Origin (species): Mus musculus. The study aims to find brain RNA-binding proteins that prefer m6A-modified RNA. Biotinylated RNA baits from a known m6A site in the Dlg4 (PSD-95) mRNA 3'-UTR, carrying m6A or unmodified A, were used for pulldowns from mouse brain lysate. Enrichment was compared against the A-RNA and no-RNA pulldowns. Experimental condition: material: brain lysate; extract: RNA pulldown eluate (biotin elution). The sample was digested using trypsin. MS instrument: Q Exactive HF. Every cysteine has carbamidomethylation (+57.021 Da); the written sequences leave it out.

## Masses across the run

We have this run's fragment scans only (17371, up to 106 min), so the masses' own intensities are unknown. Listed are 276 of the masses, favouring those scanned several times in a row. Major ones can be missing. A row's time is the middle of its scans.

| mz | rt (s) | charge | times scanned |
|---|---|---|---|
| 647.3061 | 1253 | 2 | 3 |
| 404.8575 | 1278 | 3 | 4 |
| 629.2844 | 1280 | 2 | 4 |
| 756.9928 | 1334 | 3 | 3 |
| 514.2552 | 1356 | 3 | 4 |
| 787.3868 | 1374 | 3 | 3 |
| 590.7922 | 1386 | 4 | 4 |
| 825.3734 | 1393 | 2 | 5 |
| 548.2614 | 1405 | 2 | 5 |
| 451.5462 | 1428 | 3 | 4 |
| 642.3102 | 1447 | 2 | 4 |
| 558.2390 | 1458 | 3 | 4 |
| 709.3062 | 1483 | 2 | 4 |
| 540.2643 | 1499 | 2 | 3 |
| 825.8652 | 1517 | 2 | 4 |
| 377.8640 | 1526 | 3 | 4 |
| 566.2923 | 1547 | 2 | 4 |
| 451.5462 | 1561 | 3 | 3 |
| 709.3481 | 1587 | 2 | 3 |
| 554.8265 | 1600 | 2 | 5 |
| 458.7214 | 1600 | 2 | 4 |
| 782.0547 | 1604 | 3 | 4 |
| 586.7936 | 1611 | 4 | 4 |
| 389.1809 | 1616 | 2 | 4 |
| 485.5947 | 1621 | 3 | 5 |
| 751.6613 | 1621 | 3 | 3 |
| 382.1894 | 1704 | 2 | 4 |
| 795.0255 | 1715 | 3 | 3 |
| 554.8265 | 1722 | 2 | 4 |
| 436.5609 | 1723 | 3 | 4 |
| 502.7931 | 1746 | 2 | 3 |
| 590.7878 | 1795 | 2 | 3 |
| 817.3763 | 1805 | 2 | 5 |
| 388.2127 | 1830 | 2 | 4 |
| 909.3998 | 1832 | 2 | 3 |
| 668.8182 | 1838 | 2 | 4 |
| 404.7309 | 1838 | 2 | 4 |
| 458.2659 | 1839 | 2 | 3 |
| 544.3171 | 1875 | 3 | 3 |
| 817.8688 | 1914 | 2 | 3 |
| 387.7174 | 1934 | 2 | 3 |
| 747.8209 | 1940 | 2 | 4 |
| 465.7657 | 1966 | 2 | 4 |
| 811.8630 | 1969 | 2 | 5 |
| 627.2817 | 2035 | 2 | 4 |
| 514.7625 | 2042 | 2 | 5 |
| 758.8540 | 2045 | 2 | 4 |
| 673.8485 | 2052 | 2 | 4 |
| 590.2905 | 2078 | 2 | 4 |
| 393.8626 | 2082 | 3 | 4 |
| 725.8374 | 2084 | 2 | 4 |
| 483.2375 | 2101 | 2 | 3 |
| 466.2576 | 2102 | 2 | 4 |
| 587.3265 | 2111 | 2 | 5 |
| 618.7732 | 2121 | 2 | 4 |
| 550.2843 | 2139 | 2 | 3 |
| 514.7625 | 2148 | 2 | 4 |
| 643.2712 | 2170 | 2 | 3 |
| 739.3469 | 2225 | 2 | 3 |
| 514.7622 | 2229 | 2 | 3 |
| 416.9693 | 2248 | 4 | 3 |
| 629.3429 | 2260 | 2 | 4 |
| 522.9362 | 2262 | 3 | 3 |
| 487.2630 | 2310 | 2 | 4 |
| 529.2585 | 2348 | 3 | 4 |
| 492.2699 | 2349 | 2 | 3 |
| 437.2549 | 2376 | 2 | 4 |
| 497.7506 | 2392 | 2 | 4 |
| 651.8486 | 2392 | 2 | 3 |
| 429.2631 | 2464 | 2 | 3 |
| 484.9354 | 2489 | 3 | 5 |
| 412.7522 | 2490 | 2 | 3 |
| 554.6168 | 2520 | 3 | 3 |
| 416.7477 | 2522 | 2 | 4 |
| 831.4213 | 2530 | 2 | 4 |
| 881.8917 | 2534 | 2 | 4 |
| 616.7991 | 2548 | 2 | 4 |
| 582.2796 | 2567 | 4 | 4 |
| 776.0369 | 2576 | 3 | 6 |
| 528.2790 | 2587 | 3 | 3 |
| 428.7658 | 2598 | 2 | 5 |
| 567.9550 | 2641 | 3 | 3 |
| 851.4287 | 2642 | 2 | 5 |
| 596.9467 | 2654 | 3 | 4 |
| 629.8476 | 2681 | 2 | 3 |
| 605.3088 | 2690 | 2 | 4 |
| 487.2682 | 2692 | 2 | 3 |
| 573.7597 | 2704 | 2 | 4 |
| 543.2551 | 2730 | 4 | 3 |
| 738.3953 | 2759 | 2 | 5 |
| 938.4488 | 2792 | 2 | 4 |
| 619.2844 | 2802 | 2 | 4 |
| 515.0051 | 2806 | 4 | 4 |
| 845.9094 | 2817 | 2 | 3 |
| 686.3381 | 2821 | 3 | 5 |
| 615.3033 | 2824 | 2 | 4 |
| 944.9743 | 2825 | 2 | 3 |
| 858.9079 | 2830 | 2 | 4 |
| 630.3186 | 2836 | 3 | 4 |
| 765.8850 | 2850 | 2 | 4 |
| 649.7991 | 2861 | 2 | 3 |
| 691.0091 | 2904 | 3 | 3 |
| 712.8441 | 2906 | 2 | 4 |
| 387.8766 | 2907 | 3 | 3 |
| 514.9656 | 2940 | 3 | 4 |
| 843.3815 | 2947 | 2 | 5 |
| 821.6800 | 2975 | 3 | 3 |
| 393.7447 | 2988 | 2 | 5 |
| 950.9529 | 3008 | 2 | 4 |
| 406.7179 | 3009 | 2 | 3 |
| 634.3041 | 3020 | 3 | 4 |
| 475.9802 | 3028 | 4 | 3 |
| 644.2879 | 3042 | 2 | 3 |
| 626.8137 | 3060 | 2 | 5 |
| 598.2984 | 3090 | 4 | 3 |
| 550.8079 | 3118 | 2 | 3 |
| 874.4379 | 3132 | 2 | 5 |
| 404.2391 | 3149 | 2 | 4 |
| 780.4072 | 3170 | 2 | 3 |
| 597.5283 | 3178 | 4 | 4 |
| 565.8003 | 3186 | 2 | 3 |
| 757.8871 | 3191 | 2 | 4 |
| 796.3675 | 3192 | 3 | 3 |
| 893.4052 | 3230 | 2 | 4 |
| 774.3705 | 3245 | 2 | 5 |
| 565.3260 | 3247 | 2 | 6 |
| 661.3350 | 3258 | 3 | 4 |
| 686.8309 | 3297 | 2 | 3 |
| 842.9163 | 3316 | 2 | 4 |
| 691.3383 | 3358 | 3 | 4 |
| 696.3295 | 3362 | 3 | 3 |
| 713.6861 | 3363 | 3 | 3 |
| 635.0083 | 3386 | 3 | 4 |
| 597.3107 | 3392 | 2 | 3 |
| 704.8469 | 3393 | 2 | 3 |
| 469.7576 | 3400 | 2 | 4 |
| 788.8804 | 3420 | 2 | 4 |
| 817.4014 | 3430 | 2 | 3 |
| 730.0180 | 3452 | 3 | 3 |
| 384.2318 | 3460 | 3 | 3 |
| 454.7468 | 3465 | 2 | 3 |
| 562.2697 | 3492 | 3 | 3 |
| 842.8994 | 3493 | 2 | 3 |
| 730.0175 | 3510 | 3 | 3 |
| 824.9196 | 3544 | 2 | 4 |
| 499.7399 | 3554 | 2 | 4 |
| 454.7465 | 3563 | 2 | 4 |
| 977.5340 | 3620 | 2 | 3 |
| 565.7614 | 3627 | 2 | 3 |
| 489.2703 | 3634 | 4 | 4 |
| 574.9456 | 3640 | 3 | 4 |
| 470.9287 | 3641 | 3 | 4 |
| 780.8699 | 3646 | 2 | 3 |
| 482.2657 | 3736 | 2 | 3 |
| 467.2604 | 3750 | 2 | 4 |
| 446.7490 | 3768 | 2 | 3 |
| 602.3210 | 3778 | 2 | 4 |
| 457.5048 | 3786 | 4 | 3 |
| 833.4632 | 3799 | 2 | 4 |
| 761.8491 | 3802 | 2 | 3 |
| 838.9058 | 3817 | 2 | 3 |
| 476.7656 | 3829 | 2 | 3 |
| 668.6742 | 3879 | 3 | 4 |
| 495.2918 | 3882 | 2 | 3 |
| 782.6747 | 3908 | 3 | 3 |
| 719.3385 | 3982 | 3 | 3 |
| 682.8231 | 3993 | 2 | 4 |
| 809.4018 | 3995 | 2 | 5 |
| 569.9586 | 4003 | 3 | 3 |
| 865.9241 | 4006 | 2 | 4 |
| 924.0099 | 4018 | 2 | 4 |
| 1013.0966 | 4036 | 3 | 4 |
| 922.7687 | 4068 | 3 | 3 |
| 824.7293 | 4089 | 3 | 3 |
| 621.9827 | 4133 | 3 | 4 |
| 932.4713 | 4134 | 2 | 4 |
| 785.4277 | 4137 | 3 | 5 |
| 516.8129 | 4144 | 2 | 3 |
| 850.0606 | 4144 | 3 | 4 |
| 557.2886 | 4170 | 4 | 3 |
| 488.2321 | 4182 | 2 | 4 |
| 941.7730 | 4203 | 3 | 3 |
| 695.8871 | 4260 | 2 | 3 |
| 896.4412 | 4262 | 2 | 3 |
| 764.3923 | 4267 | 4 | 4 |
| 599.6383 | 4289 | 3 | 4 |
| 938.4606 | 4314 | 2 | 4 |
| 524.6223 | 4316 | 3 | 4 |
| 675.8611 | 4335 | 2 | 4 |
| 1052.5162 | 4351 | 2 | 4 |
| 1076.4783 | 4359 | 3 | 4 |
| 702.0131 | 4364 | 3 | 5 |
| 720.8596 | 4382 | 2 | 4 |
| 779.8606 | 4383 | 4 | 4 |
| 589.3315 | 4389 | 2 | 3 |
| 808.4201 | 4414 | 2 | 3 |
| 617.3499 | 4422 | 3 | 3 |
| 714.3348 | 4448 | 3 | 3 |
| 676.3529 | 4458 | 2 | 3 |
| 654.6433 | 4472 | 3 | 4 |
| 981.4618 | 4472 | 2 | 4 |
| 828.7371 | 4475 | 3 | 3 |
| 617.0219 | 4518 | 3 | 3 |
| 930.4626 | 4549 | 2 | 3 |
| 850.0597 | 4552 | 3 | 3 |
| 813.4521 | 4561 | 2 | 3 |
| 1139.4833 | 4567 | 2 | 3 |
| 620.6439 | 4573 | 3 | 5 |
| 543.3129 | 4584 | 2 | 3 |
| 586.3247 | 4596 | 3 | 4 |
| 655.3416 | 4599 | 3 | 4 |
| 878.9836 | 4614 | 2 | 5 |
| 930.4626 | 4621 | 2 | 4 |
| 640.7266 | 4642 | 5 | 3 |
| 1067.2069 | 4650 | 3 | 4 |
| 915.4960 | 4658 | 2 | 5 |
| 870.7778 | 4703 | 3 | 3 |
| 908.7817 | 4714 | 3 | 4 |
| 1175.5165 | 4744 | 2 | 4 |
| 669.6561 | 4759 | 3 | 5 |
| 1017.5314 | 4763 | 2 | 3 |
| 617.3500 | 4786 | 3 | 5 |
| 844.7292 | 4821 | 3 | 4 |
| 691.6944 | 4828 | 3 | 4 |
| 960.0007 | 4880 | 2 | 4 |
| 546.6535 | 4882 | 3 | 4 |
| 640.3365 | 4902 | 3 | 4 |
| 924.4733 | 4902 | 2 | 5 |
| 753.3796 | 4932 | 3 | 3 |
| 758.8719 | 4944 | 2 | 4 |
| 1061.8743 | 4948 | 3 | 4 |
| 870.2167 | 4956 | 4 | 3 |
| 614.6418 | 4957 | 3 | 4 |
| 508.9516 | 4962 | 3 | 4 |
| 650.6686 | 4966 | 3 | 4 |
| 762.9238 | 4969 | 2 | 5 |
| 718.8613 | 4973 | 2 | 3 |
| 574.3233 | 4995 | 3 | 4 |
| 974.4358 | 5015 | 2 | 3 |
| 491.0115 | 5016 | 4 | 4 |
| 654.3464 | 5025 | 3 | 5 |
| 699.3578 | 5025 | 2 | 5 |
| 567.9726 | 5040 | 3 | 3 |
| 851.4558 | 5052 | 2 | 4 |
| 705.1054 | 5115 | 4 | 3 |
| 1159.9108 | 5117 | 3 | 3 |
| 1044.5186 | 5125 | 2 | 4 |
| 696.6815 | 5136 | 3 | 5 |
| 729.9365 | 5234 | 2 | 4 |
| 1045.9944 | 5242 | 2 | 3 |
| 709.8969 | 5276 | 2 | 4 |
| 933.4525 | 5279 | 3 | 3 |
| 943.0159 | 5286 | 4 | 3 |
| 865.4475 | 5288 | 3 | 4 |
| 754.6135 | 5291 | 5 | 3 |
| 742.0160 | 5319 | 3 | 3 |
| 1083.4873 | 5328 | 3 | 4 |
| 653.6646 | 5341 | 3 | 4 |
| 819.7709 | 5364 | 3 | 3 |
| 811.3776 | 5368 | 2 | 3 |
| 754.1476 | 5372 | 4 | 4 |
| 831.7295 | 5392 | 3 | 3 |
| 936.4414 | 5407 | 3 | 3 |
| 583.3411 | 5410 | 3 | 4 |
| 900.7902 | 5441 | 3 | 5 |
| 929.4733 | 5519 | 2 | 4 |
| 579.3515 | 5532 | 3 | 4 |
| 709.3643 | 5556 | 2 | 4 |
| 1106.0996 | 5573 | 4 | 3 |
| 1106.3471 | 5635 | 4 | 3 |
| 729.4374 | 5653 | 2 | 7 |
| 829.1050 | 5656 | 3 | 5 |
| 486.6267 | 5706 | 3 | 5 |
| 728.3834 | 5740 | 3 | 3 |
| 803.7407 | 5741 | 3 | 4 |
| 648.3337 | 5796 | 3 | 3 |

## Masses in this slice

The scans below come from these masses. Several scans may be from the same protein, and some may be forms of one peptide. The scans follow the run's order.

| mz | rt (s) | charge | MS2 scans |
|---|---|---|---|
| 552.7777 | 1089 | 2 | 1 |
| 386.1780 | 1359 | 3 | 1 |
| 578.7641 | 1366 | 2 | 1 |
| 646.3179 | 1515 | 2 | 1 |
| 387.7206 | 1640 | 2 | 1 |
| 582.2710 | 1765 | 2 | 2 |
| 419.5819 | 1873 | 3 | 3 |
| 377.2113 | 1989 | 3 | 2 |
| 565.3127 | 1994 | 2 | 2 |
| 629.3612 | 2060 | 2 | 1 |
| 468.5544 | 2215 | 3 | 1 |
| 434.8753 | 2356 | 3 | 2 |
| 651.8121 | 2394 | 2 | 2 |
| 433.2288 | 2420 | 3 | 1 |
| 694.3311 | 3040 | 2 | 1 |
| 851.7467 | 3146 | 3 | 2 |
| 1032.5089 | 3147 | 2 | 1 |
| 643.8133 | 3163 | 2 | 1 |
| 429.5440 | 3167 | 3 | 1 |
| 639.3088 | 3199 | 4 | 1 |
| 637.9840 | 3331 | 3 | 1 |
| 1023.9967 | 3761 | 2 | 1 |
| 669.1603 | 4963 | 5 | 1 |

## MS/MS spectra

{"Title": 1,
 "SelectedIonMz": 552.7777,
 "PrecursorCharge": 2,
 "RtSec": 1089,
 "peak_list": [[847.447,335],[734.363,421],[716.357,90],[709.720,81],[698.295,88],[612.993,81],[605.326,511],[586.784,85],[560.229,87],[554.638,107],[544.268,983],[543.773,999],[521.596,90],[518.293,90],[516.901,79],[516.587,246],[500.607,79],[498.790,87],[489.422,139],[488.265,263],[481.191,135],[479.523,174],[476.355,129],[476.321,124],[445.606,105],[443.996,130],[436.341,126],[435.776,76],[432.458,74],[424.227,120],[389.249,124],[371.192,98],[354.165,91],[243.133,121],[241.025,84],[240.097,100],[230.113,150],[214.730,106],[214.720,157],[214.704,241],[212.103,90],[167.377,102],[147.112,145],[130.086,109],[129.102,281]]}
Proposed peptide: QELESENKK
Confidence: 0.99
Protein: Unconventional myosin-Va (Myo5a, Q99104) (or a close relative)
Explained peaks: 129.102 y1-H2O, 130.086 y1-NH3, 147.112 y1, 230.113 a2, 240.097 b2-H2O, 243.133 int EL, 354.165 b3-NH3, 371.192 b3, 389.249 y3, 424.227 y7 2+, 518.293 y4, 543.773 precursor-H2O 2+, 544.268 precursor-NH3 2+, 605.326 y5, 698.295 b6-H2O, 716.357 y6-H2O, 734.363 y6, 847.447 y7

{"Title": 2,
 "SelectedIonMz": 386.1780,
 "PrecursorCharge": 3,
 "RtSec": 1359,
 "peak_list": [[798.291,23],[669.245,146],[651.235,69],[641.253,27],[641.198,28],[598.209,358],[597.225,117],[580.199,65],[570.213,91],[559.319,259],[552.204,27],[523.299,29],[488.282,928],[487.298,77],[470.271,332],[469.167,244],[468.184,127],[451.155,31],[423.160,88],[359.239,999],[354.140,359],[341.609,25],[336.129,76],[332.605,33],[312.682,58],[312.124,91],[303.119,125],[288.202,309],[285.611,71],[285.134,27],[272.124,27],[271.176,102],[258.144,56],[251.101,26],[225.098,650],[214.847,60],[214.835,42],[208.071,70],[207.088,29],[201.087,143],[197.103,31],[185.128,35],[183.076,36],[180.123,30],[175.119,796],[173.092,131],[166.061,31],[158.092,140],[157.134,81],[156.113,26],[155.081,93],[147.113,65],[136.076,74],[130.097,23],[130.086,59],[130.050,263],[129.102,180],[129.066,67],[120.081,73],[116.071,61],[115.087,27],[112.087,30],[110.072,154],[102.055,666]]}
Proposed peptide: SHEN[+0.9840]EAEALR
Confidence: 0.95
Protein: Unconventional myosin-Va (Myo5a, Q99104)
Explained peaks: 102.055 E immonium, 110.072 H immonium, 112.087 R-NH3 immonium, 157.134 int AL-CO, 158.092 y1-NH3, 173.092 int EA-CO, 175.119 y1, 180.123 y3 2+, 183.076 int EA-H2O, 185.128 int AL, 197.103 a2, 201.087 int EA, 207.088 b2-H2O, 225.098 b2, 271.176 y2-NH3, 272.124 int AEA, 288.202 y2, 336.129 b3-H2O, 354.140 b3, 359.239 y3, 451.155 b4-H2O, 469.167 b4, 470.271 y4-H2O, 488.282 y4, 559.319 y5, 570.213 a5, 580.199 b5-H2O, 598.209 b5, 641.253 a6, 651.235 b6-H2O, 669.245 b6, 798.291 b7

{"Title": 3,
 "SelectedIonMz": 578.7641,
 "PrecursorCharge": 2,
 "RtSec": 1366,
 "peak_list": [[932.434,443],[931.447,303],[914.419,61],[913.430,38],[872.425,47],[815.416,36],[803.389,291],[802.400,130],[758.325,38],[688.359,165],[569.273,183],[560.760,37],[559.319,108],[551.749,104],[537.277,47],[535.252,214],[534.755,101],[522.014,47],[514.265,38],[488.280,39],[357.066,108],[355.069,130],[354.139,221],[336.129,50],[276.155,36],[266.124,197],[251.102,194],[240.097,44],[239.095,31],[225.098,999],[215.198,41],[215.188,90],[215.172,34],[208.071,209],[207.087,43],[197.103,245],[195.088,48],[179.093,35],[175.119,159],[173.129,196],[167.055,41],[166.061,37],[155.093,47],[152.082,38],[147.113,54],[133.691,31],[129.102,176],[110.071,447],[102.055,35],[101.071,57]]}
Same neutral mass as scan 2, at another charge and at about the same time. Recurring here: that scan's b2, b3, y1, y4 and y5.
Proposed peptide: SHEN[+0.9840]EAEALR
Confidence: 0.98
Protein: Unconventional myosin-Va (Myo5a, Q99104)
Explained peaks: 102.055 E immonium, 110.071 H immonium, 175.119 y1, 197.103 a2, 207.087 b2-H2O, 225.098 b2, 336.129 b3-H2O, 354.139 b3, 488.280 y4, 535.252 y9 2+, 559.319 y5, 688.359 y6, 803.389 y7, 914.419 y8-H2O, 932.434 y8

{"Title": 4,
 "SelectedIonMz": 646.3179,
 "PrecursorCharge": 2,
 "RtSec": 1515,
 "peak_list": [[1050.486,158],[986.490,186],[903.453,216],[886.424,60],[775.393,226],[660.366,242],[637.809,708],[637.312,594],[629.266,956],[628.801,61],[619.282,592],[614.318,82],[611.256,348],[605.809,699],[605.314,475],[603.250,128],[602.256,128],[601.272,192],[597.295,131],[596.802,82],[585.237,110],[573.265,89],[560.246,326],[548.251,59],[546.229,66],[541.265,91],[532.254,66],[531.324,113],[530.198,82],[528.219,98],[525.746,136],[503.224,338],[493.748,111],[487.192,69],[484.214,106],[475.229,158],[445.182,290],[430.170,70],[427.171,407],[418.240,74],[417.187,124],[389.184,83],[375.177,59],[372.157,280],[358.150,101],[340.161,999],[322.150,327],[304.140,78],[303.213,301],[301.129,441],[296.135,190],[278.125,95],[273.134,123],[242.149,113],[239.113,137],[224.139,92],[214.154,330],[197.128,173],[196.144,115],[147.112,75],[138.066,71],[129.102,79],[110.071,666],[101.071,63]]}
Proposed peptide: QLM[+15.9949]QDELDRK
Confidence: 0.99
Protein: Unconventional myosin-Va (Myo5a, Q99104)
Explained peaks: 101.071 a1, 129.102 y1-H2O, 147.112 y1, 214.154 a2, 224.139 b2-H2O, 242.149 b2, 303.213 y2, 372.157 b3-NH3, 389.184 b3, 418.240 y3, 493.748 y8-CH4SO 2+, 525.746 y8 2+, 531.324 y4, 573.265 b9 2+, 614.318 precursor-CH4SO 2+, 637.312 precursor-H2O 2+, 637.809 precursor-NH3 2+, 660.366 y5, 775.393 y6, 886.424 y7-NH3, 903.453 y7, 986.490 y8-CH4SO, 1050.486 y8

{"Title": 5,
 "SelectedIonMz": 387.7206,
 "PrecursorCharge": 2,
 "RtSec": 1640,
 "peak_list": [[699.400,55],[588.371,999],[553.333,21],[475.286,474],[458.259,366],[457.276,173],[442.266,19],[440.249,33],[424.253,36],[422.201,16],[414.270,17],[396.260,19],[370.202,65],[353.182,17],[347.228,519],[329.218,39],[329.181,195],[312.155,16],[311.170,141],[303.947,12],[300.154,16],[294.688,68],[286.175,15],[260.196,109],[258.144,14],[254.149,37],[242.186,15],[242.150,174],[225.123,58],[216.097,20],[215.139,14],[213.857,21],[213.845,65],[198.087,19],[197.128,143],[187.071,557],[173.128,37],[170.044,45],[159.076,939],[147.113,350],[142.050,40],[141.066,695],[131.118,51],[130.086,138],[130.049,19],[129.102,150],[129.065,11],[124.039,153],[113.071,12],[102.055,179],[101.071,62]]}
Proposed peptide: GEIQSLK
Confidence: 0.99
Protein: Unconventional myosin-Va (Myo5a, Q99104)
Explained peaks: 101.071 Q immonium, 102.055 E immonium, 129.102 y1-H2O, 130.086 y1-NH3, 147.113 y1, 159.076 a2, 187.071 b2, 198.087 int QS-H2O, 216.097 int QS, 242.150 int IQ, 242.186 y2-H2O, 260.196 y2, 286.175 y5-NH3 2+, 294.688 y5 2+, 300.154 b3, 311.170 int IQS-H2O, 329.181 int IQS, 329.218 y3-H2O, 347.228 y3, 442.266 int IQSL, 457.276 y4-H2O, 458.259 y4-NH3, 475.286 y4, 588.371 y5, 699.400 y6-H2O

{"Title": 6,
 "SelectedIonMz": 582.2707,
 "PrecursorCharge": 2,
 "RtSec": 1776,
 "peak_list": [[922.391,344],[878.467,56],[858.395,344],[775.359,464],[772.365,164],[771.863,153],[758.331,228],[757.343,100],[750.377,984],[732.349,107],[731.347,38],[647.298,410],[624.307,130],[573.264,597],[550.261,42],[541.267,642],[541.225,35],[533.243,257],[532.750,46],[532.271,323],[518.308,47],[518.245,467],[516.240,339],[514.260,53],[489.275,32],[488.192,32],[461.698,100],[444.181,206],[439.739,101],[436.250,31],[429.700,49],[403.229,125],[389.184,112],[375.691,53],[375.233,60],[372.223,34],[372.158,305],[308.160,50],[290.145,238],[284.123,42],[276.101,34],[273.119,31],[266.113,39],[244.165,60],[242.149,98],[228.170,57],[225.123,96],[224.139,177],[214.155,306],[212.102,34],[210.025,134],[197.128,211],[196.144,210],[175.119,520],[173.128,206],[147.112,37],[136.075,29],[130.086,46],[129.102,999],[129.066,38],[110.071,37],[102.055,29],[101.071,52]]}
Compared with scan 4, this peptide measures about 128.09 Da lighter. Recurring here: that scan's b2 and b3. Shifted by that mass: that scan's y2 to 175.119 (y1 here), y3 to 290.145 (y2 here), y4 to 403.229 (y3 here), y5 to 532.271 (y4 here), y6 to 647.298 (y5 here).
Proposed peptide: QLM[+15.9949]QDELDR
Confidence: 0.99
Protein: Unconventional myosin-Va (Myo5a, Q99104)
Explained peaks: 101.071 a1, 102.055 E immonium, 175.119 y1, 214.155 a2, 224.139 b2-H2O, 225.123 b2-NH3, 242.149 b2, 273.119 y2-NH3, 276.101 int M[+15.9949]Q, 290.145 y2, 372.158 b3-NH3, 389.184 b3, 403.229 y3, 429.700 y7-CH4SO 2+, 461.698 y7 2+, 514.260 y4-H2O, 518.245 y8 2+, 532.271 y4, 573.264 precursor-H2O 2+, 647.298 y5, 757.343 y6-H2O, 758.331 y6-NH3, 775.359 y6, 858.395 y7-CH4SO, 922.391 y7

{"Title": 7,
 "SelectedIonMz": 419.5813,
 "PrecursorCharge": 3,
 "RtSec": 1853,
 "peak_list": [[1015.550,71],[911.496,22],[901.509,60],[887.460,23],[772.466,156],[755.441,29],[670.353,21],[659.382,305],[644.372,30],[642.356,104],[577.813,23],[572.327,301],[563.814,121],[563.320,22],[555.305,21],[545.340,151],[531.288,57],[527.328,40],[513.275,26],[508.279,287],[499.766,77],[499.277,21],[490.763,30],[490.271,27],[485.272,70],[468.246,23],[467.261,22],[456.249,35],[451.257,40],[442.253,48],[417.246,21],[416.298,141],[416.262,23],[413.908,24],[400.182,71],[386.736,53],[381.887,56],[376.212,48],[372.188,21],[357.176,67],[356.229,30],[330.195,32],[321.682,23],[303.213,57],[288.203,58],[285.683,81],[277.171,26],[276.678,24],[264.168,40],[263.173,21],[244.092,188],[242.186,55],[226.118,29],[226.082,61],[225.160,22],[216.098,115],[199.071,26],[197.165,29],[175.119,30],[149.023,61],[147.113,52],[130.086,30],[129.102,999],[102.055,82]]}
Proposed peptide: LKNELNELRK
Confidence: 0.99
Protein: Unconventional myosin-Va (Myo5a, Q99104)
Explained peaks: 102.055 E immonium, 129.102 y1-H2O, 130.086 y1-NH3, 147.113 y1, 216.098 int NE-CO, 225.160 b2-NH3, 226.082 int NE-H2O, 242.186 b2, 244.092 int NE, 264.168 y4-H2O 2+, 303.213 y2, 321.682 y5-NH3 2+, 330.195 y5 2+, 356.229 b3, 357.176 int NEL, 372.188 int KNE, 381.887 y9 3+, 386.736 y6 2+, 413.908 precursor-NH3 3+, 416.298 y3, 442.253 y7-H2O 2+, 451.257 y7 2+, 467.261 b4-H2O, 468.246 b4-NH3, 485.272 b4, 499.277 y8-H2O 2+, 499.766 y8-NH3 2+, 508.279 y8 2+, 513.275 int NELR, 527.328 y4-H2O, 545.340 y4, 563.320 y9-H2O 2+, 563.814 y9-NH3 2+, 572.327 y9 2+, 642.356 y5-NH3, 659.382 y5, 755.441 y6-NH3, 772.466 y6, 901.509 y7, 1015.550 y8

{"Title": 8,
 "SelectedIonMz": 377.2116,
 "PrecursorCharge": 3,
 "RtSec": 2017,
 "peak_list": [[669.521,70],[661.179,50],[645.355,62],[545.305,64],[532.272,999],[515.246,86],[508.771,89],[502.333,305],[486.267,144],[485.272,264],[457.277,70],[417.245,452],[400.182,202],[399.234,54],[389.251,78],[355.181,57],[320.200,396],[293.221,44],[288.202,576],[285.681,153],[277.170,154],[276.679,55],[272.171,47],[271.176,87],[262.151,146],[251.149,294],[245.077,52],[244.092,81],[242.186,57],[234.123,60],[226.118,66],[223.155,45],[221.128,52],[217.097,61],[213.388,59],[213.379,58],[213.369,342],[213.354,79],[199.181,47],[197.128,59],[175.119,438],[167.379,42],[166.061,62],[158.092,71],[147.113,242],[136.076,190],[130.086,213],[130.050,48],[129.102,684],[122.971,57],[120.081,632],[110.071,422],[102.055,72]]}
Relative to scan 7, this peptide measures about 127.11 Da lighter. Recurring here: scan 7's b2 and b4. Moved by the same mass, divided by the ion's charge: scan 7's y5 to 532.272 (y4 here), y6 to 645.355 (y5 here), y9 2+ to 508.771 (y8 2+ here).
Proposed peptide: LKNELN[+0.9840]ELR
Confidence: 0.99
Protein: Unconventional myosin-Va (Myo5a, Q99104)
Explained peaks: 102.055 E immonium, 158.092 y1-NH3, 175.119 y1, 242.186 b2, 271.176 y2-NH3, 288.202 y2, 399.234 y3-H2O, 417.245 y3, 457.277 a4, 485.272 b4, 508.771 y8 2+, 515.246 y4-NH3, 532.272 y4, 645.355 y5

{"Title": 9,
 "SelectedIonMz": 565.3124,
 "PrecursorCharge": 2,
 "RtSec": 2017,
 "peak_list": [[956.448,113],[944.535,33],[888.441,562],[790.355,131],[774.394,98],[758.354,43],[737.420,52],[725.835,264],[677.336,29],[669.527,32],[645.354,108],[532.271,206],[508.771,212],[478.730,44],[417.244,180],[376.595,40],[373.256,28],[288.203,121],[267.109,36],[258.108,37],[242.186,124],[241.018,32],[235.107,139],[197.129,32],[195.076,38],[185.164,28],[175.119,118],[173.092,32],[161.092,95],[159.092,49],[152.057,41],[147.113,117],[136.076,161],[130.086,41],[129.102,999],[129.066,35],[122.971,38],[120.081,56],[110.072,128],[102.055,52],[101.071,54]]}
Same neutral mass as scan 8, in a different charge state and at about the same time. The peaks in common include that scan's b2, y1, y2, y3, y4, y5 and y8 2+.
Proposed peptide: LKNELN[+0.9840]ELR
Confidence: 0.99
Protein: Unconventional myosin-Va (Myo5a, Q99104)
Explained peaks: 102.055 E immonium, 175.119 y1, 242.186 b2, 288.203 y2, 417.244 y3, 508.771 y8 2+, 532.271 y4, 645.354 y5, 774.394 y6, 888.441 y7

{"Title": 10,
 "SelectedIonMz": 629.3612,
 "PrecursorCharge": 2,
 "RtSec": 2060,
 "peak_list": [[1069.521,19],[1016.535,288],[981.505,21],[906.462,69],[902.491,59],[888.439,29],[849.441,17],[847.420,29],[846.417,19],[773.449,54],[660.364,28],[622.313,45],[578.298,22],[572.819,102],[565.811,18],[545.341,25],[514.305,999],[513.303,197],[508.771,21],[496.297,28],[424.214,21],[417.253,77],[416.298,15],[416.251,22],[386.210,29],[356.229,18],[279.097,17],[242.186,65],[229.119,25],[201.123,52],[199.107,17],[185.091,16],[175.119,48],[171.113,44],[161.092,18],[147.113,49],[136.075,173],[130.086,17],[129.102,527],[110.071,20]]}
Relative to scan 7, the neutral mass is about 0.99 Da heavier. The peaks in common include that scan's b2, b3, y1, y3 and y4. Moved by the same mass, divided by the ion's charge: scan 7's y5 to 660.364, y6 to 773.449, y7 to 902.491, y8 to 1016.535, y8 2+ to 508.771.
Proposed peptide: LKNELN[+0.9840]ELRK
Confidence: 0.99
Protein: Unconventional myosin-Va (Myo5a, Q99104)
Explained peaks: 129.102 y1-H2O, 130.086 y1-NH3, 147.113 y1, 242.186 b2, 356.229 b3, 416.298 y3, 508.771 y8 2+, 545.341 y4, 572.819 y9 2+, 660.364 y5, 773.449 y6, 902.491 y7, 1016.535 y8

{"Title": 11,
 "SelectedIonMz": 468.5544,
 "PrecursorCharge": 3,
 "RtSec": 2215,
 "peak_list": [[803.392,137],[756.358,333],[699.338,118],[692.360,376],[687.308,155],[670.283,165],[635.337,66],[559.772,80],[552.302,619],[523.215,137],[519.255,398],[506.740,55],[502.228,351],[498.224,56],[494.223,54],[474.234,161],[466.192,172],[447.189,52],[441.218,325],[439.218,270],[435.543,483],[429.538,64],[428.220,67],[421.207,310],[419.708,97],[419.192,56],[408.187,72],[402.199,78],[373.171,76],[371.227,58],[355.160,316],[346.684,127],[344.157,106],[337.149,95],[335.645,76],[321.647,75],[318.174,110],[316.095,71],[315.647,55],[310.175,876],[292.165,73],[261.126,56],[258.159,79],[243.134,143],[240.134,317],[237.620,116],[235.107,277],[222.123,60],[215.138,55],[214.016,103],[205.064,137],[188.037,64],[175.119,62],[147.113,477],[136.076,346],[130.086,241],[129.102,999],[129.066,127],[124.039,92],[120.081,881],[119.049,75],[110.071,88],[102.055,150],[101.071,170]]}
Proposed peptide: EKDFQGM[+15.9949]LEYK
Confidence: 0.99
Protein: Unconventional myosin-Va (Myo5a, Q99104)
Explained peaks: 101.071 Q immonium, 102.055 a1, 120.081 F immonium, 129.102 y1-H2O, 130.086 y1-NH3, 136.076 Y immonium, 147.113 y1, 205.064 int GM[+15.9949], 215.138 int LE-CO, 240.134 b2-H2O, 243.134 int LE, 261.126 int M[+15.9949]L, 292.165 y2-H2O, 310.175 y2, 315.647 b5-H2O 2+, 344.157 b6-H2O 2+, 355.160 b3-H2O, 373.171 b3, 421.207 y3-H2O, 439.218 y3, 447.189 int GM[+15.9949]LE, 502.228 b4-H2O, 519.255 int KDFQ, 552.302 y4, 635.337 y5-CH4SO, 687.308 b6-H2O, 692.360 y6-CH4SO, 699.338 y5, 756.358 y6

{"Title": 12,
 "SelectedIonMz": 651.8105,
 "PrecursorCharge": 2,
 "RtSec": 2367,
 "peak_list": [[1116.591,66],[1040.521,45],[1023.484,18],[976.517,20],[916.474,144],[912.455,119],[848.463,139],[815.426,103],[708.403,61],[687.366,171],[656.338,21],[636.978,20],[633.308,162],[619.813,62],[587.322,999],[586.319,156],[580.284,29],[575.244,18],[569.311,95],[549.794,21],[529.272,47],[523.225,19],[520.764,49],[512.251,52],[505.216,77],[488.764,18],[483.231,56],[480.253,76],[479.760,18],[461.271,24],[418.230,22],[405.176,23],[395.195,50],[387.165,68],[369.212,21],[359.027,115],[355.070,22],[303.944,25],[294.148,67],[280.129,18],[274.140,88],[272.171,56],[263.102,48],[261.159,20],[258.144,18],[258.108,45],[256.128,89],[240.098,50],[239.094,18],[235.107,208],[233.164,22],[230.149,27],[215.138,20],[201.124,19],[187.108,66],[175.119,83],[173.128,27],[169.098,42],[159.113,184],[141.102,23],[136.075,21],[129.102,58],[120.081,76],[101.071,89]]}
Proposed peptide: DFQGM[+15.9949]LEYKR
Confidence: 0.90
Protein: Unconventional myosin-Va (Myo5a, Q99104)
Explained peaks: 101.071 Q immonium, 120.081 F immonium, 136.075 Y immonium, 175.119 y1, 235.107 a2, 263.102 b2, 488.764 y8-CH4SO 2+, 512.251 y8-NH3 2+, 520.764 y8 2+, 619.813 precursor-CH4SO 2+, 708.403 y5, 848.463 y7-CH4SO, 912.455 y7, 976.517 y8-CH4SO, 1023.484 y8-NH3, 1040.521 y8

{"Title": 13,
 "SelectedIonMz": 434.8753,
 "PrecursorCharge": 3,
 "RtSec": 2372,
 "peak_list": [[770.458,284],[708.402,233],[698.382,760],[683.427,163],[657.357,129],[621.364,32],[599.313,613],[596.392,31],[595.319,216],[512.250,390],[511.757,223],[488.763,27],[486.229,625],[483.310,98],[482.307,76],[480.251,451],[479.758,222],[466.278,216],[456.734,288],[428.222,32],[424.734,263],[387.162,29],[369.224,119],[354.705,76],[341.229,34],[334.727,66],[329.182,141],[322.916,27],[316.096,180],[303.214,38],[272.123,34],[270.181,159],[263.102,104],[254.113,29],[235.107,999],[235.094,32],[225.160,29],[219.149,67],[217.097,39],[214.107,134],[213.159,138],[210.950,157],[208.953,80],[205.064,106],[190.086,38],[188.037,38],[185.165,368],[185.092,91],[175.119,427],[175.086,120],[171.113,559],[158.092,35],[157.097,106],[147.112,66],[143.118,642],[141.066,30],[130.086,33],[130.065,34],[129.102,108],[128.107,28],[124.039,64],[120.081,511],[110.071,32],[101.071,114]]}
The same neutral mass as scan 12, at another charge and at about the same time. Recurring here: that scan's b2, y1 and y5.
Proposed peptide: DFQGM[+15.9949]LEYKR
Confidence: 0.99
Protein: Unconventional myosin-Va (Myo5a, Q99104)
Explained peaks: 101.071 Q immonium, 120.081 F immonium, 158.092 y1-NH3, 175.119 y1, 235.107 a2, 263.102 b2, 303.214 y2, 354.705 y5 2+, 424.734 y7-CH4SO 2+, 428.222 y6 2+, 456.734 y7 2+, 466.278 y3, 511.757 y8-H2O 2+, 512.250 y8-NH3 2+, 595.319 y4, 708.402 y5

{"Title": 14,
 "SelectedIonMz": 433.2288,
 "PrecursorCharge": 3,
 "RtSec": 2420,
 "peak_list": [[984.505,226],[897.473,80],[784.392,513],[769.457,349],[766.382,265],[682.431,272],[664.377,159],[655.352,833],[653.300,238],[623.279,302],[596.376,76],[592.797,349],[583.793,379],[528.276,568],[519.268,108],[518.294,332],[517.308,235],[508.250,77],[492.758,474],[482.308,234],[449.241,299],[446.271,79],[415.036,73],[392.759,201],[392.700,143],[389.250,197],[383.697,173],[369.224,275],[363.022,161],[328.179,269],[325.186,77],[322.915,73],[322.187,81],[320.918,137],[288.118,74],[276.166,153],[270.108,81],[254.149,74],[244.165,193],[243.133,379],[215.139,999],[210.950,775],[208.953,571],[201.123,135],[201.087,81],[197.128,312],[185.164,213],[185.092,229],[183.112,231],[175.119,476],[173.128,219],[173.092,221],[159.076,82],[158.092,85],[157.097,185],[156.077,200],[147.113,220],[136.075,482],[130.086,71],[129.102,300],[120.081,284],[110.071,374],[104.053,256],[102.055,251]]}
Proposed peptide: IEASLQ[+0.9840]HEITR
Confidence: 0.99
Protein: Unconventional myosin-Va (Myo5a, Q99104)
Explained peaks: 102.055 E immonium, 110.071 H immonium, 158.092 y1-NH3, 159.076 int AS, 173.092 int EA-CO, 173.128 int SL-CO, 175.119 y1, 183.112 int SL-H2O, 201.087 int EA, 201.123 int SL, 215.139 a2, 243.133 b2, 270.108 int EAS-H2O, 276.166 y2, 288.118 int EAS, 328.179 y5 2+, 383.697 y6-H2O 2+, 389.250 y3, 392.700 y6 2+, 449.241 y7 2+, 492.758 y8 2+, 518.294 y4, 519.268 y9-H2O 2+, 528.276 y9 2+, 583.793 y10-H2O 2+, 592.797 y10 2+, 655.352 y5, 766.382 y6-H2O, 784.392 y6, 897.473 y7, 984.505 y8

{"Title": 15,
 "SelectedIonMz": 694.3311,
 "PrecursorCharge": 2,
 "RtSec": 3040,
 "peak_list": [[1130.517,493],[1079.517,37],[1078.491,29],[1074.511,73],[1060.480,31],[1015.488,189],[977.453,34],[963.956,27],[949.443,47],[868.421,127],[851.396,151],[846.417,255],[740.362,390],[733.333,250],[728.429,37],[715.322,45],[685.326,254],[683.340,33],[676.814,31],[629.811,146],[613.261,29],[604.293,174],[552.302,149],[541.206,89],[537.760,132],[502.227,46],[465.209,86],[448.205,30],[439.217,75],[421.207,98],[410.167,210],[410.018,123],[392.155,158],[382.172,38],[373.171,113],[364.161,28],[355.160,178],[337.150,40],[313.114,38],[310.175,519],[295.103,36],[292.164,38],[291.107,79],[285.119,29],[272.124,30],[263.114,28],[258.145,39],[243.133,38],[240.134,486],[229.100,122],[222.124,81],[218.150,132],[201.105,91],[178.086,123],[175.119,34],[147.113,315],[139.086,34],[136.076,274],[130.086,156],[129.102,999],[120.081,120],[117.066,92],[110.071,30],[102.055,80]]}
Against scan 11, the neutral mass is about 15.99 Da lighter. Shared peaks include that scan's b3, y1, y2, y3 and y4. Shifted by that mass: that scan's y5 to 683.340, y6 to 740.362.
Proposed peptide: EKDFQGMLEYK
Confidence: 0.99
Protein: Unconventional myosin-Va (Myo5a, Q99104)
Explained peaks: 102.055 a1, 120.081 F immonium, 129.102 y1-H2O, 130.086 y1-NH3, 136.076 Y immonium, 147.113 y1, 240.134 b2-H2O, 243.133 int LE, 258.145 b2, 292.164 y2-H2O, 310.175 y2, 355.160 b3-H2O, 373.171 b3, 410.167 b7-NH3 2+, 421.207 y3-H2O, 439.217 y3, 502.227 b4-H2O, 552.302 y4, 629.811 y10 2+, 683.340 y5, 685.326 precursor-H2O 2+, 740.362 y6, 851.396 y7-NH3, 868.421 y7, 949.443 b8, 1015.488 y8, 1060.480 b9-H2O, 1078.491 b9, 1130.517 y9

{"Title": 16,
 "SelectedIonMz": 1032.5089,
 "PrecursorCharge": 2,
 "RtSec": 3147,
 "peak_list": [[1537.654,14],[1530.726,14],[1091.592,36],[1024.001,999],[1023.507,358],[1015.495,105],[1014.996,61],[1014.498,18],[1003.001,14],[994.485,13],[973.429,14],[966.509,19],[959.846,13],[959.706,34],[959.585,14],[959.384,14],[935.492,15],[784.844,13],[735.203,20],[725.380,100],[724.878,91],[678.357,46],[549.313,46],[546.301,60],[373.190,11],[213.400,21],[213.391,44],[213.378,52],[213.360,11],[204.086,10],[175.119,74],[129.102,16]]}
Proposed peptide: QLMQDELDRKEEQVFR
Confidence: 0.90
Protein: Unconventional myosin-Va (Myo5a, Q99104)
Explained peaks: 175.119 y1, 373.190 b3, 546.301 y8 2+, 549.313 y4, 678.357 y5, 724.878 y11 2+, 725.380 y11 2+ isotope, 935.492 y7, 973.429 b8, 1023.507 precursor-H2O 2+, 1024.001 precursor-NH3 2+, 1091.592 y8

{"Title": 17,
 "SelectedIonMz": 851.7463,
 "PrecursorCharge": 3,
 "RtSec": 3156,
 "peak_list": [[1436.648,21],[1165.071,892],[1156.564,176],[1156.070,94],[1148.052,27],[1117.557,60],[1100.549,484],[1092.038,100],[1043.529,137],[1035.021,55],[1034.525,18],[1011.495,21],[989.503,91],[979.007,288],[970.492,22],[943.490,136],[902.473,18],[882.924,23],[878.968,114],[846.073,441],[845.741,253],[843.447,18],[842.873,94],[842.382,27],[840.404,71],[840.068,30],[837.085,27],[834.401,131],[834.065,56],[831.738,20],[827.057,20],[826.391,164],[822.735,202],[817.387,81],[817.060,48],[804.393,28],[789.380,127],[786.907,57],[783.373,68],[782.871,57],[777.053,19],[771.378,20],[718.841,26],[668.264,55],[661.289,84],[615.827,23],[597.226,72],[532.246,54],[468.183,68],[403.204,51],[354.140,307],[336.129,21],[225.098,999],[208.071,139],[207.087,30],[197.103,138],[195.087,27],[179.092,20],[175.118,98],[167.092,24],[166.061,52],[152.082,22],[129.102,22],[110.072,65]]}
Against scan 3, this peptide measures about 1396.70 Da heavier. Recurring here: that scan's b2, b3 and y1.
Proposed peptide: SHENEAEALRGEIQSLKEENNR
Confidence: 0.99
Protein: Unconventional myosin-Va (Myo5a, Q99104)
Explained peaks: 110.072 H immonium, 175.118 y1, 197.103 a2, 207.087 b2-H2O, 225.098 b2, 336.129 b3-H2O, 354.140 b3, 403.204 y3, 468.183 b4, 532.246 y4, 597.226 b5, 615.827 y10 2+, 661.289 y5, 668.264 b6, 718.841 b13 2+, 771.378 y6-H2O, 777.053 y20 3+, 782.871 b14 2+, 783.373 b14 2+ isotope, 786.907 y13 2+, 789.380 y6, 817.387 b15-H2O 2+, 822.735 y21 3+, 826.391 b15 2+, 843.447 y14 2+, 845.741 precursor-H2O 3+, 846.073 precursor-NH3 3+, 878.968 y15 2+, 882.924 b16 2+, 902.473 y7, 943.490 y16 2+, 970.492 y17-NH3 2+, 979.007 y17 2+, 989.503 y8, 1011.495 b18 2+, 1034.525 y18-H2O 2+, 1035.021 y18-NH3 2+, 1043.529 y18 2+, 1092.038 y19-NH3 2+, 1100.549 y19 2+, 1117.557 y9, 1156.070 y20-H2O 2+, 1156.564 y20-NH3 2+, 1165.071 y20 2+

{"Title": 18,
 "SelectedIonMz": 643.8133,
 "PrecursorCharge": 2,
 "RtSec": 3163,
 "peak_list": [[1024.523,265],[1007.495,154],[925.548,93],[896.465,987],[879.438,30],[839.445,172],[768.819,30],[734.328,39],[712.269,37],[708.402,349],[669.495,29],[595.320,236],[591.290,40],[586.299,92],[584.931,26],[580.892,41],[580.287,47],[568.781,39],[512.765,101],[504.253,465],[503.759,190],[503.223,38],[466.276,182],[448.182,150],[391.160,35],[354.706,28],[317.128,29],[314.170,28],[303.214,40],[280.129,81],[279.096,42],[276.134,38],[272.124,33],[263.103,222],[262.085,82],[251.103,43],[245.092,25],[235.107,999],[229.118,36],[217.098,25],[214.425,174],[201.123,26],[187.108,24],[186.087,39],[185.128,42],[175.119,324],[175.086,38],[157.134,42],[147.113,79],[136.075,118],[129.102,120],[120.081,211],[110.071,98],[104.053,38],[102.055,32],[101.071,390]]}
Compared with scan 13, the neutral mass is about 15.99 Da lighter. Recurring here: that scan's b2, y1, y2, y3, y4, y5 and y5 2+.
Proposed peptide: DFQGMLEYKR
Confidence: 0.99
Protein: Unconventional myosin-Va (Myo5a, Q99104)
Explained peaks: 101.071 Q immonium, 102.055 E immonium, 104.053 M immonium, 120.081 F immonium, 136.075 Y immonium, 175.119 y1, 186.087 int QG, 235.107 a2, 245.092 b2-H2O, 263.103 b2, 276.134 int FQ, 303.214 y2, 317.128 int QGM, 354.706 y5 2+, 391.160 b3, 448.182 b4, 466.276 y3, 503.759 y8-H2O 2+, 504.253 y8-NH3 2+, 512.765 y8 2+, 586.299 y9 2+, 595.320 y4, 708.402 y5, 839.445 y6, 879.438 y7-NH3, 896.465 y7, 1007.495 y8-NH3, 1024.523 y8

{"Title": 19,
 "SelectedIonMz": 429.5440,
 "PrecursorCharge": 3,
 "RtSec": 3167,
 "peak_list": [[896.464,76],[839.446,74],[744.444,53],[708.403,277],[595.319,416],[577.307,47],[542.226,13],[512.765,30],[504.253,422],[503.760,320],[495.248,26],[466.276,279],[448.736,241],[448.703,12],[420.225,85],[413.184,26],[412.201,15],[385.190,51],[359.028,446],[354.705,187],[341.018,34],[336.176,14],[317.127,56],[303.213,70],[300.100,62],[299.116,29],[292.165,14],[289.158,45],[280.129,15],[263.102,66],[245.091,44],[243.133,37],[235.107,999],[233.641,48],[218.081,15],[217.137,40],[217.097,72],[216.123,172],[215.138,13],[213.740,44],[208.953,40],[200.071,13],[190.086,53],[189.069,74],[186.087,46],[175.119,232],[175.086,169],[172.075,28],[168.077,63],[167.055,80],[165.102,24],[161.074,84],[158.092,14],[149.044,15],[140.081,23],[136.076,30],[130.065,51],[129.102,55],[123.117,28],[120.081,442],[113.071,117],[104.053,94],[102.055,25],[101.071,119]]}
The same neutral mass as scan 18, at another charge and at about the same time. Shared peaks include scan 18's y2, y3, y4, y5, y5 2+, y6, y7 and y8 2+.
Proposed peptide: DFQGMLEYKR
Confidence: 0.99
Protein: Unconventional myosin-Va (Myo5a, Q99104)
Explained peaks: 101.071 Q immonium, 102.055 E immonium, 104.053 M immonium, 120.081 F immonium, 136.076 Y immonium, 158.092 y1-NH3, 161.074 int GM-CO, 175.119 y1, 186.087 int QG, 189.069 int GM, 215.138 int LE-CO, 233.641 y3 2+, 235.107 a2, 243.133 int LE, 245.091 b2-H2O, 263.102 b2, 289.158 y4-H2O 2+, 292.165 int YK, 303.213 y2, 317.127 int QGM, 354.705 y5 2+, 420.225 y6 2+, 448.736 y7 2+, 466.276 y3, 503.760 y8-H2O 2+, 504.253 y8-NH3 2+, 512.765 y8 2+, 577.307 y4-H2O, 595.319 y4, 708.403 y5, 839.446 y6, 896.464 y7

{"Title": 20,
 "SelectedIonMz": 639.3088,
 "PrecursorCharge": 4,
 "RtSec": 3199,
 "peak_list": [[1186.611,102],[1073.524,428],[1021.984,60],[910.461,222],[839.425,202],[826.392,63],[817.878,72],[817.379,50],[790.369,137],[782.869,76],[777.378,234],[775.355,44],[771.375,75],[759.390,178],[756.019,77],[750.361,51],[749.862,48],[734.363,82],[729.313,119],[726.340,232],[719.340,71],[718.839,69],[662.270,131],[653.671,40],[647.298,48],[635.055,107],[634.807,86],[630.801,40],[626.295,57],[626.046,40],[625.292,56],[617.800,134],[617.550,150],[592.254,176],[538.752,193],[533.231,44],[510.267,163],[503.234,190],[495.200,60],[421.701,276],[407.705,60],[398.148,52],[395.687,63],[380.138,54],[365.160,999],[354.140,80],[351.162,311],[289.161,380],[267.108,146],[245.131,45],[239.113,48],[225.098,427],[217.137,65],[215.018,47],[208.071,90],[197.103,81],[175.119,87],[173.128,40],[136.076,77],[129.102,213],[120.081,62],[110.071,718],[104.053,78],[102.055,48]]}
Against scan 17, the neutral mass is about 0.99 Da heavier. Recurring here: that scan's b2, b3, b13 2+, b14 2+, b15 2+ and y1. Shifted by that mass, divided by the ion's charge: scan 17's y4 to 533.231, y5 to 662.270, y6 to 790.369, y20 3+ to 777.378.
Proposed peptide: SHENEAEALRGEIQSLKEEN[+0.9840]NR
Confidence: 0.85
Protein: Unconventional myosin-Va (Myo5a, Q99104)
Explained peaks: 102.055 E immonium, 110.071 H immonium, 175.119 y1, 197.103 a2, 225.098 b2, 289.161 y2, 354.140 b3, 395.687 y6 2+, 533.231 y4, 617.550 y21 4+, 617.800 y21 4+ isotope, 634.807 precursor-H2O 4+, 635.055 precursor-NH3 4+, 662.270 y5, 718.839 b13 2+, 719.340 b13 2+ isotope, 734.363 y19 3+, 756.019 b20 3+, 777.378 y20 3+, 782.869 b14 2+, 790.369 y6, 817.379 b15-H2O 2+, 817.878 b15-NH3 2+, 826.392 b15 2+

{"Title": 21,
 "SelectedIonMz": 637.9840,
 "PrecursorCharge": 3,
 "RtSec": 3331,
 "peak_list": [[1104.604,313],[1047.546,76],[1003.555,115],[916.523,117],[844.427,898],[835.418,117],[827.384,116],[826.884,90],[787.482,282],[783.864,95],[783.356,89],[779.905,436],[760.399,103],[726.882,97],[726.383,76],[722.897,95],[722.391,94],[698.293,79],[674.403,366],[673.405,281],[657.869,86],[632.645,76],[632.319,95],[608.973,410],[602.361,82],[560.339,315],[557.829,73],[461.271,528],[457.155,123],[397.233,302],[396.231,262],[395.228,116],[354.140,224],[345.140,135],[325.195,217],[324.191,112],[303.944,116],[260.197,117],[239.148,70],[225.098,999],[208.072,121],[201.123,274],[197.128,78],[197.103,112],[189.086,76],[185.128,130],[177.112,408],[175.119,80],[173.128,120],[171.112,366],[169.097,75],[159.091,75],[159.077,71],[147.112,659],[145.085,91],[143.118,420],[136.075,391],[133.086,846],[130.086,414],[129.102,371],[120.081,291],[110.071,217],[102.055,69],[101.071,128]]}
Relative to scan 2, the neutral mass is about 755.42 Da heavier. Shared peaks include scan 2's b2 and b3. Moved by the same mass, divided by the ion's charge: that scan's y3 2+ to 557.829 (y10 2+ here).
Proposed peptide: SHEN[+0.9840]EAEALRGEIQSLK
Confidence: 0.98
Protein: Unconventional myosin-Va (Myo5a, Q99104)
Explained peaks: 101.071 Q immonium, 102.055 E immonium, 110.071 H immonium, 129.102 y1-H2O, 130.086 y1-NH3, 147.112 y1, 197.103 a2, 225.098 b2, 260.197 y2, 354.140 b3, 557.829 y10 2+, 608.973 y16 3+, 657.869 y12 2+, 722.391 y13 2+, 722.897 y13 2+ isotope, 779.905 y14 2+, 783.356 b14 2+, 783.864 b14 2+ isotope, 826.884 b15 2+, 827.384 b15 2+ isotope, 835.418 y15-H2O 2+, 844.427 y15 2+

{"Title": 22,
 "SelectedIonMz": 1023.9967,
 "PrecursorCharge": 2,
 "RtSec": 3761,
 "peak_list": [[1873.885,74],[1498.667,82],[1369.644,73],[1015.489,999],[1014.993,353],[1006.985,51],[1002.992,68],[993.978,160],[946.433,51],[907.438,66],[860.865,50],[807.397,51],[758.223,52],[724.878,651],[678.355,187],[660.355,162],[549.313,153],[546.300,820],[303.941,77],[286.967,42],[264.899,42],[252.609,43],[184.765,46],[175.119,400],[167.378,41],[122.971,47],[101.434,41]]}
Against scan 16, the neutral mass is about 17.02 Da lighter. The peaks in common include scan 16's y1, y4, y5, y8 2+ and y11 2+.
Proposed peptide: [-17.0265]-QLMQDELDRKEEQVFR
Confidence: 0.90
Protein: Unconventional myosin-Va (Myo5a, Q99104)
Explained peaks: 175.119 y1, 546.300 y8 2+, 549.313 y4, 660.355 y10 2+, 678.355 y5, 724.878 y11 2+, 807.397 y6, 1014.993 precursor-H2O 2+, 1015.489 precursor-NH3 2+, 1369.644 b11

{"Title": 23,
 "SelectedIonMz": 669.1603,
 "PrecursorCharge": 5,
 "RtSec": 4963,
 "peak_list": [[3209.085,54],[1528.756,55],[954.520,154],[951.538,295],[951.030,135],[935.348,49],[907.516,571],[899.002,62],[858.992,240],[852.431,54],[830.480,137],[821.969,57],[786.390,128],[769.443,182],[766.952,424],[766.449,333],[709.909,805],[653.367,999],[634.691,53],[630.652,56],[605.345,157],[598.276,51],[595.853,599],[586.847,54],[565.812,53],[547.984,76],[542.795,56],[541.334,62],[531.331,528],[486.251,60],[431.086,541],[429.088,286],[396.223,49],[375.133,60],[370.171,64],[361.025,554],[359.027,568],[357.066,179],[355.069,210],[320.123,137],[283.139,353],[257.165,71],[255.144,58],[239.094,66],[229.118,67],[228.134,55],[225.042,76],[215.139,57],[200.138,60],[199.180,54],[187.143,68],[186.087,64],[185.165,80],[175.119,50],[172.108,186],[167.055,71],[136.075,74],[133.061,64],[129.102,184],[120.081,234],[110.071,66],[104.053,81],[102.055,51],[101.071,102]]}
Proposed peptide: KIGELEVGQMENISPGQIIDEPIRPVNIPR
Confidence: 0.90
Protein: Unconventional myosin-Va (Myo5a, Q99104)
Explained peaks: 101.071 Q immonium, 102.055 E immonium, 104.053 M immonium, 175.119 y1, 186.087 int GQ, 200.138 int NI-CO, 228.134 int NI, 229.118 int EV, 255.144 y2-NH3, 283.139 int PGQ, 370.171 int SPGQ, 375.133 int MEN, 396.223 int PGQI, 531.331 y9 2+, 541.334 b5, 586.847 y10-H2O 2+, 595.853 y10 2+, 605.345 y16 3+, 653.367 y11 2+, 709.909 y12 2+, 766.449 y13 2+, 766.952 y13 2+ isotope, 769.443 b7, 821.969 y14-NH3 2+, 830.480 y14 2+, 858.992 y15 2+, 899.002 y16-NH3 2+, 907.516 y16 2+, 951.030 y17 2+, 951.538 y17 2+ isotope, 954.520 b9, 1528.756 b14

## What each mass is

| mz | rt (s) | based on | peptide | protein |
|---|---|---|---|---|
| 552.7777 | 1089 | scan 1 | QELESENKK | Myo5a (or a close relative) |
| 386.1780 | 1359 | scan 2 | SHEN[+0.9840]EAEALR | Myo5a |
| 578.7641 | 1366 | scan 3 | SHEN[+0.9840]EAEALR | Myo5a |
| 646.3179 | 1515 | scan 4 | QLM[+15.9949]QDELDRK | Myo5a |
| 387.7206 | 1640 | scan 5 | GEIQSLK | Myo5a |
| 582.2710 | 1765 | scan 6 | QLM[+15.9949]QDELDR | Myo5a |
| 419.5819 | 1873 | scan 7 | LKNELNELRK | Myo5a |
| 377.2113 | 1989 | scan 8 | LKNELN[+0.9840]ELR | Myo5a |
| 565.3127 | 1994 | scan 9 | LKNELN[+0.9840]ELR | Myo5a |
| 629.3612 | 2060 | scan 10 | LKNELN[+0.9840]ELRK | Myo5a |
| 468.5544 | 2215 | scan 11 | EKDFQGM[+15.9949]LEYK | Myo5a |
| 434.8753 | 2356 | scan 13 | DFQGM[+15.9949]LEYKR | Myo5a |
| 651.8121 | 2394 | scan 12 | DFQGM[+15.9949]LEYKR | Myo5a |
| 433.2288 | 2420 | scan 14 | IEASLQ[+0.9840]HEITR | Myo5a |
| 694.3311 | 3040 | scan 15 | EKDFQGMLEYK | Myo5a |
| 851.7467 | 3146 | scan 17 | SHENEAEALRGEIQSLKEENNR | Myo5a |
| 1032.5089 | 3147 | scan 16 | QLMQDELDRKEEQVFR | Myo5a |
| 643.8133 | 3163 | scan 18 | DFQGMLEYKR | Myo5a |
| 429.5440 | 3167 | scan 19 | DFQGMLEYKR | Myo5a |
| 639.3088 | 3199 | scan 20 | SHENEAEALRGEIQSLKEEN[+0.9840]NR | Myo5a |
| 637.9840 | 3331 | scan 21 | SHEN[+0.9840]EAEALRGEIQSLK | Myo5a |
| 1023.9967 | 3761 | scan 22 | [-17.0265]-QLMQDELDRKEEQVFR | Myo5a |
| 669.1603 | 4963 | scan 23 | KIGELEVGQMENISPGQIIDEPIRPVNIPR | Myo5a |

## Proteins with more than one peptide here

- Scans 1, 2, 3, 4, 5, 6, 7, 8, 9, 10, 11, 12, 13, 14, 15, 16, 17, 18, 19, 20, 21, 22 and 23: 14 peptides of Unconventional myosin-Va (Myo5a, Q99104). These scans cover residues 1170-1185, 1209-1227, 1332-1353, 1370-1380, 1437-1466 and 1468-1479 of its 1853 residues. 1 of the peptides could also come from a close relative.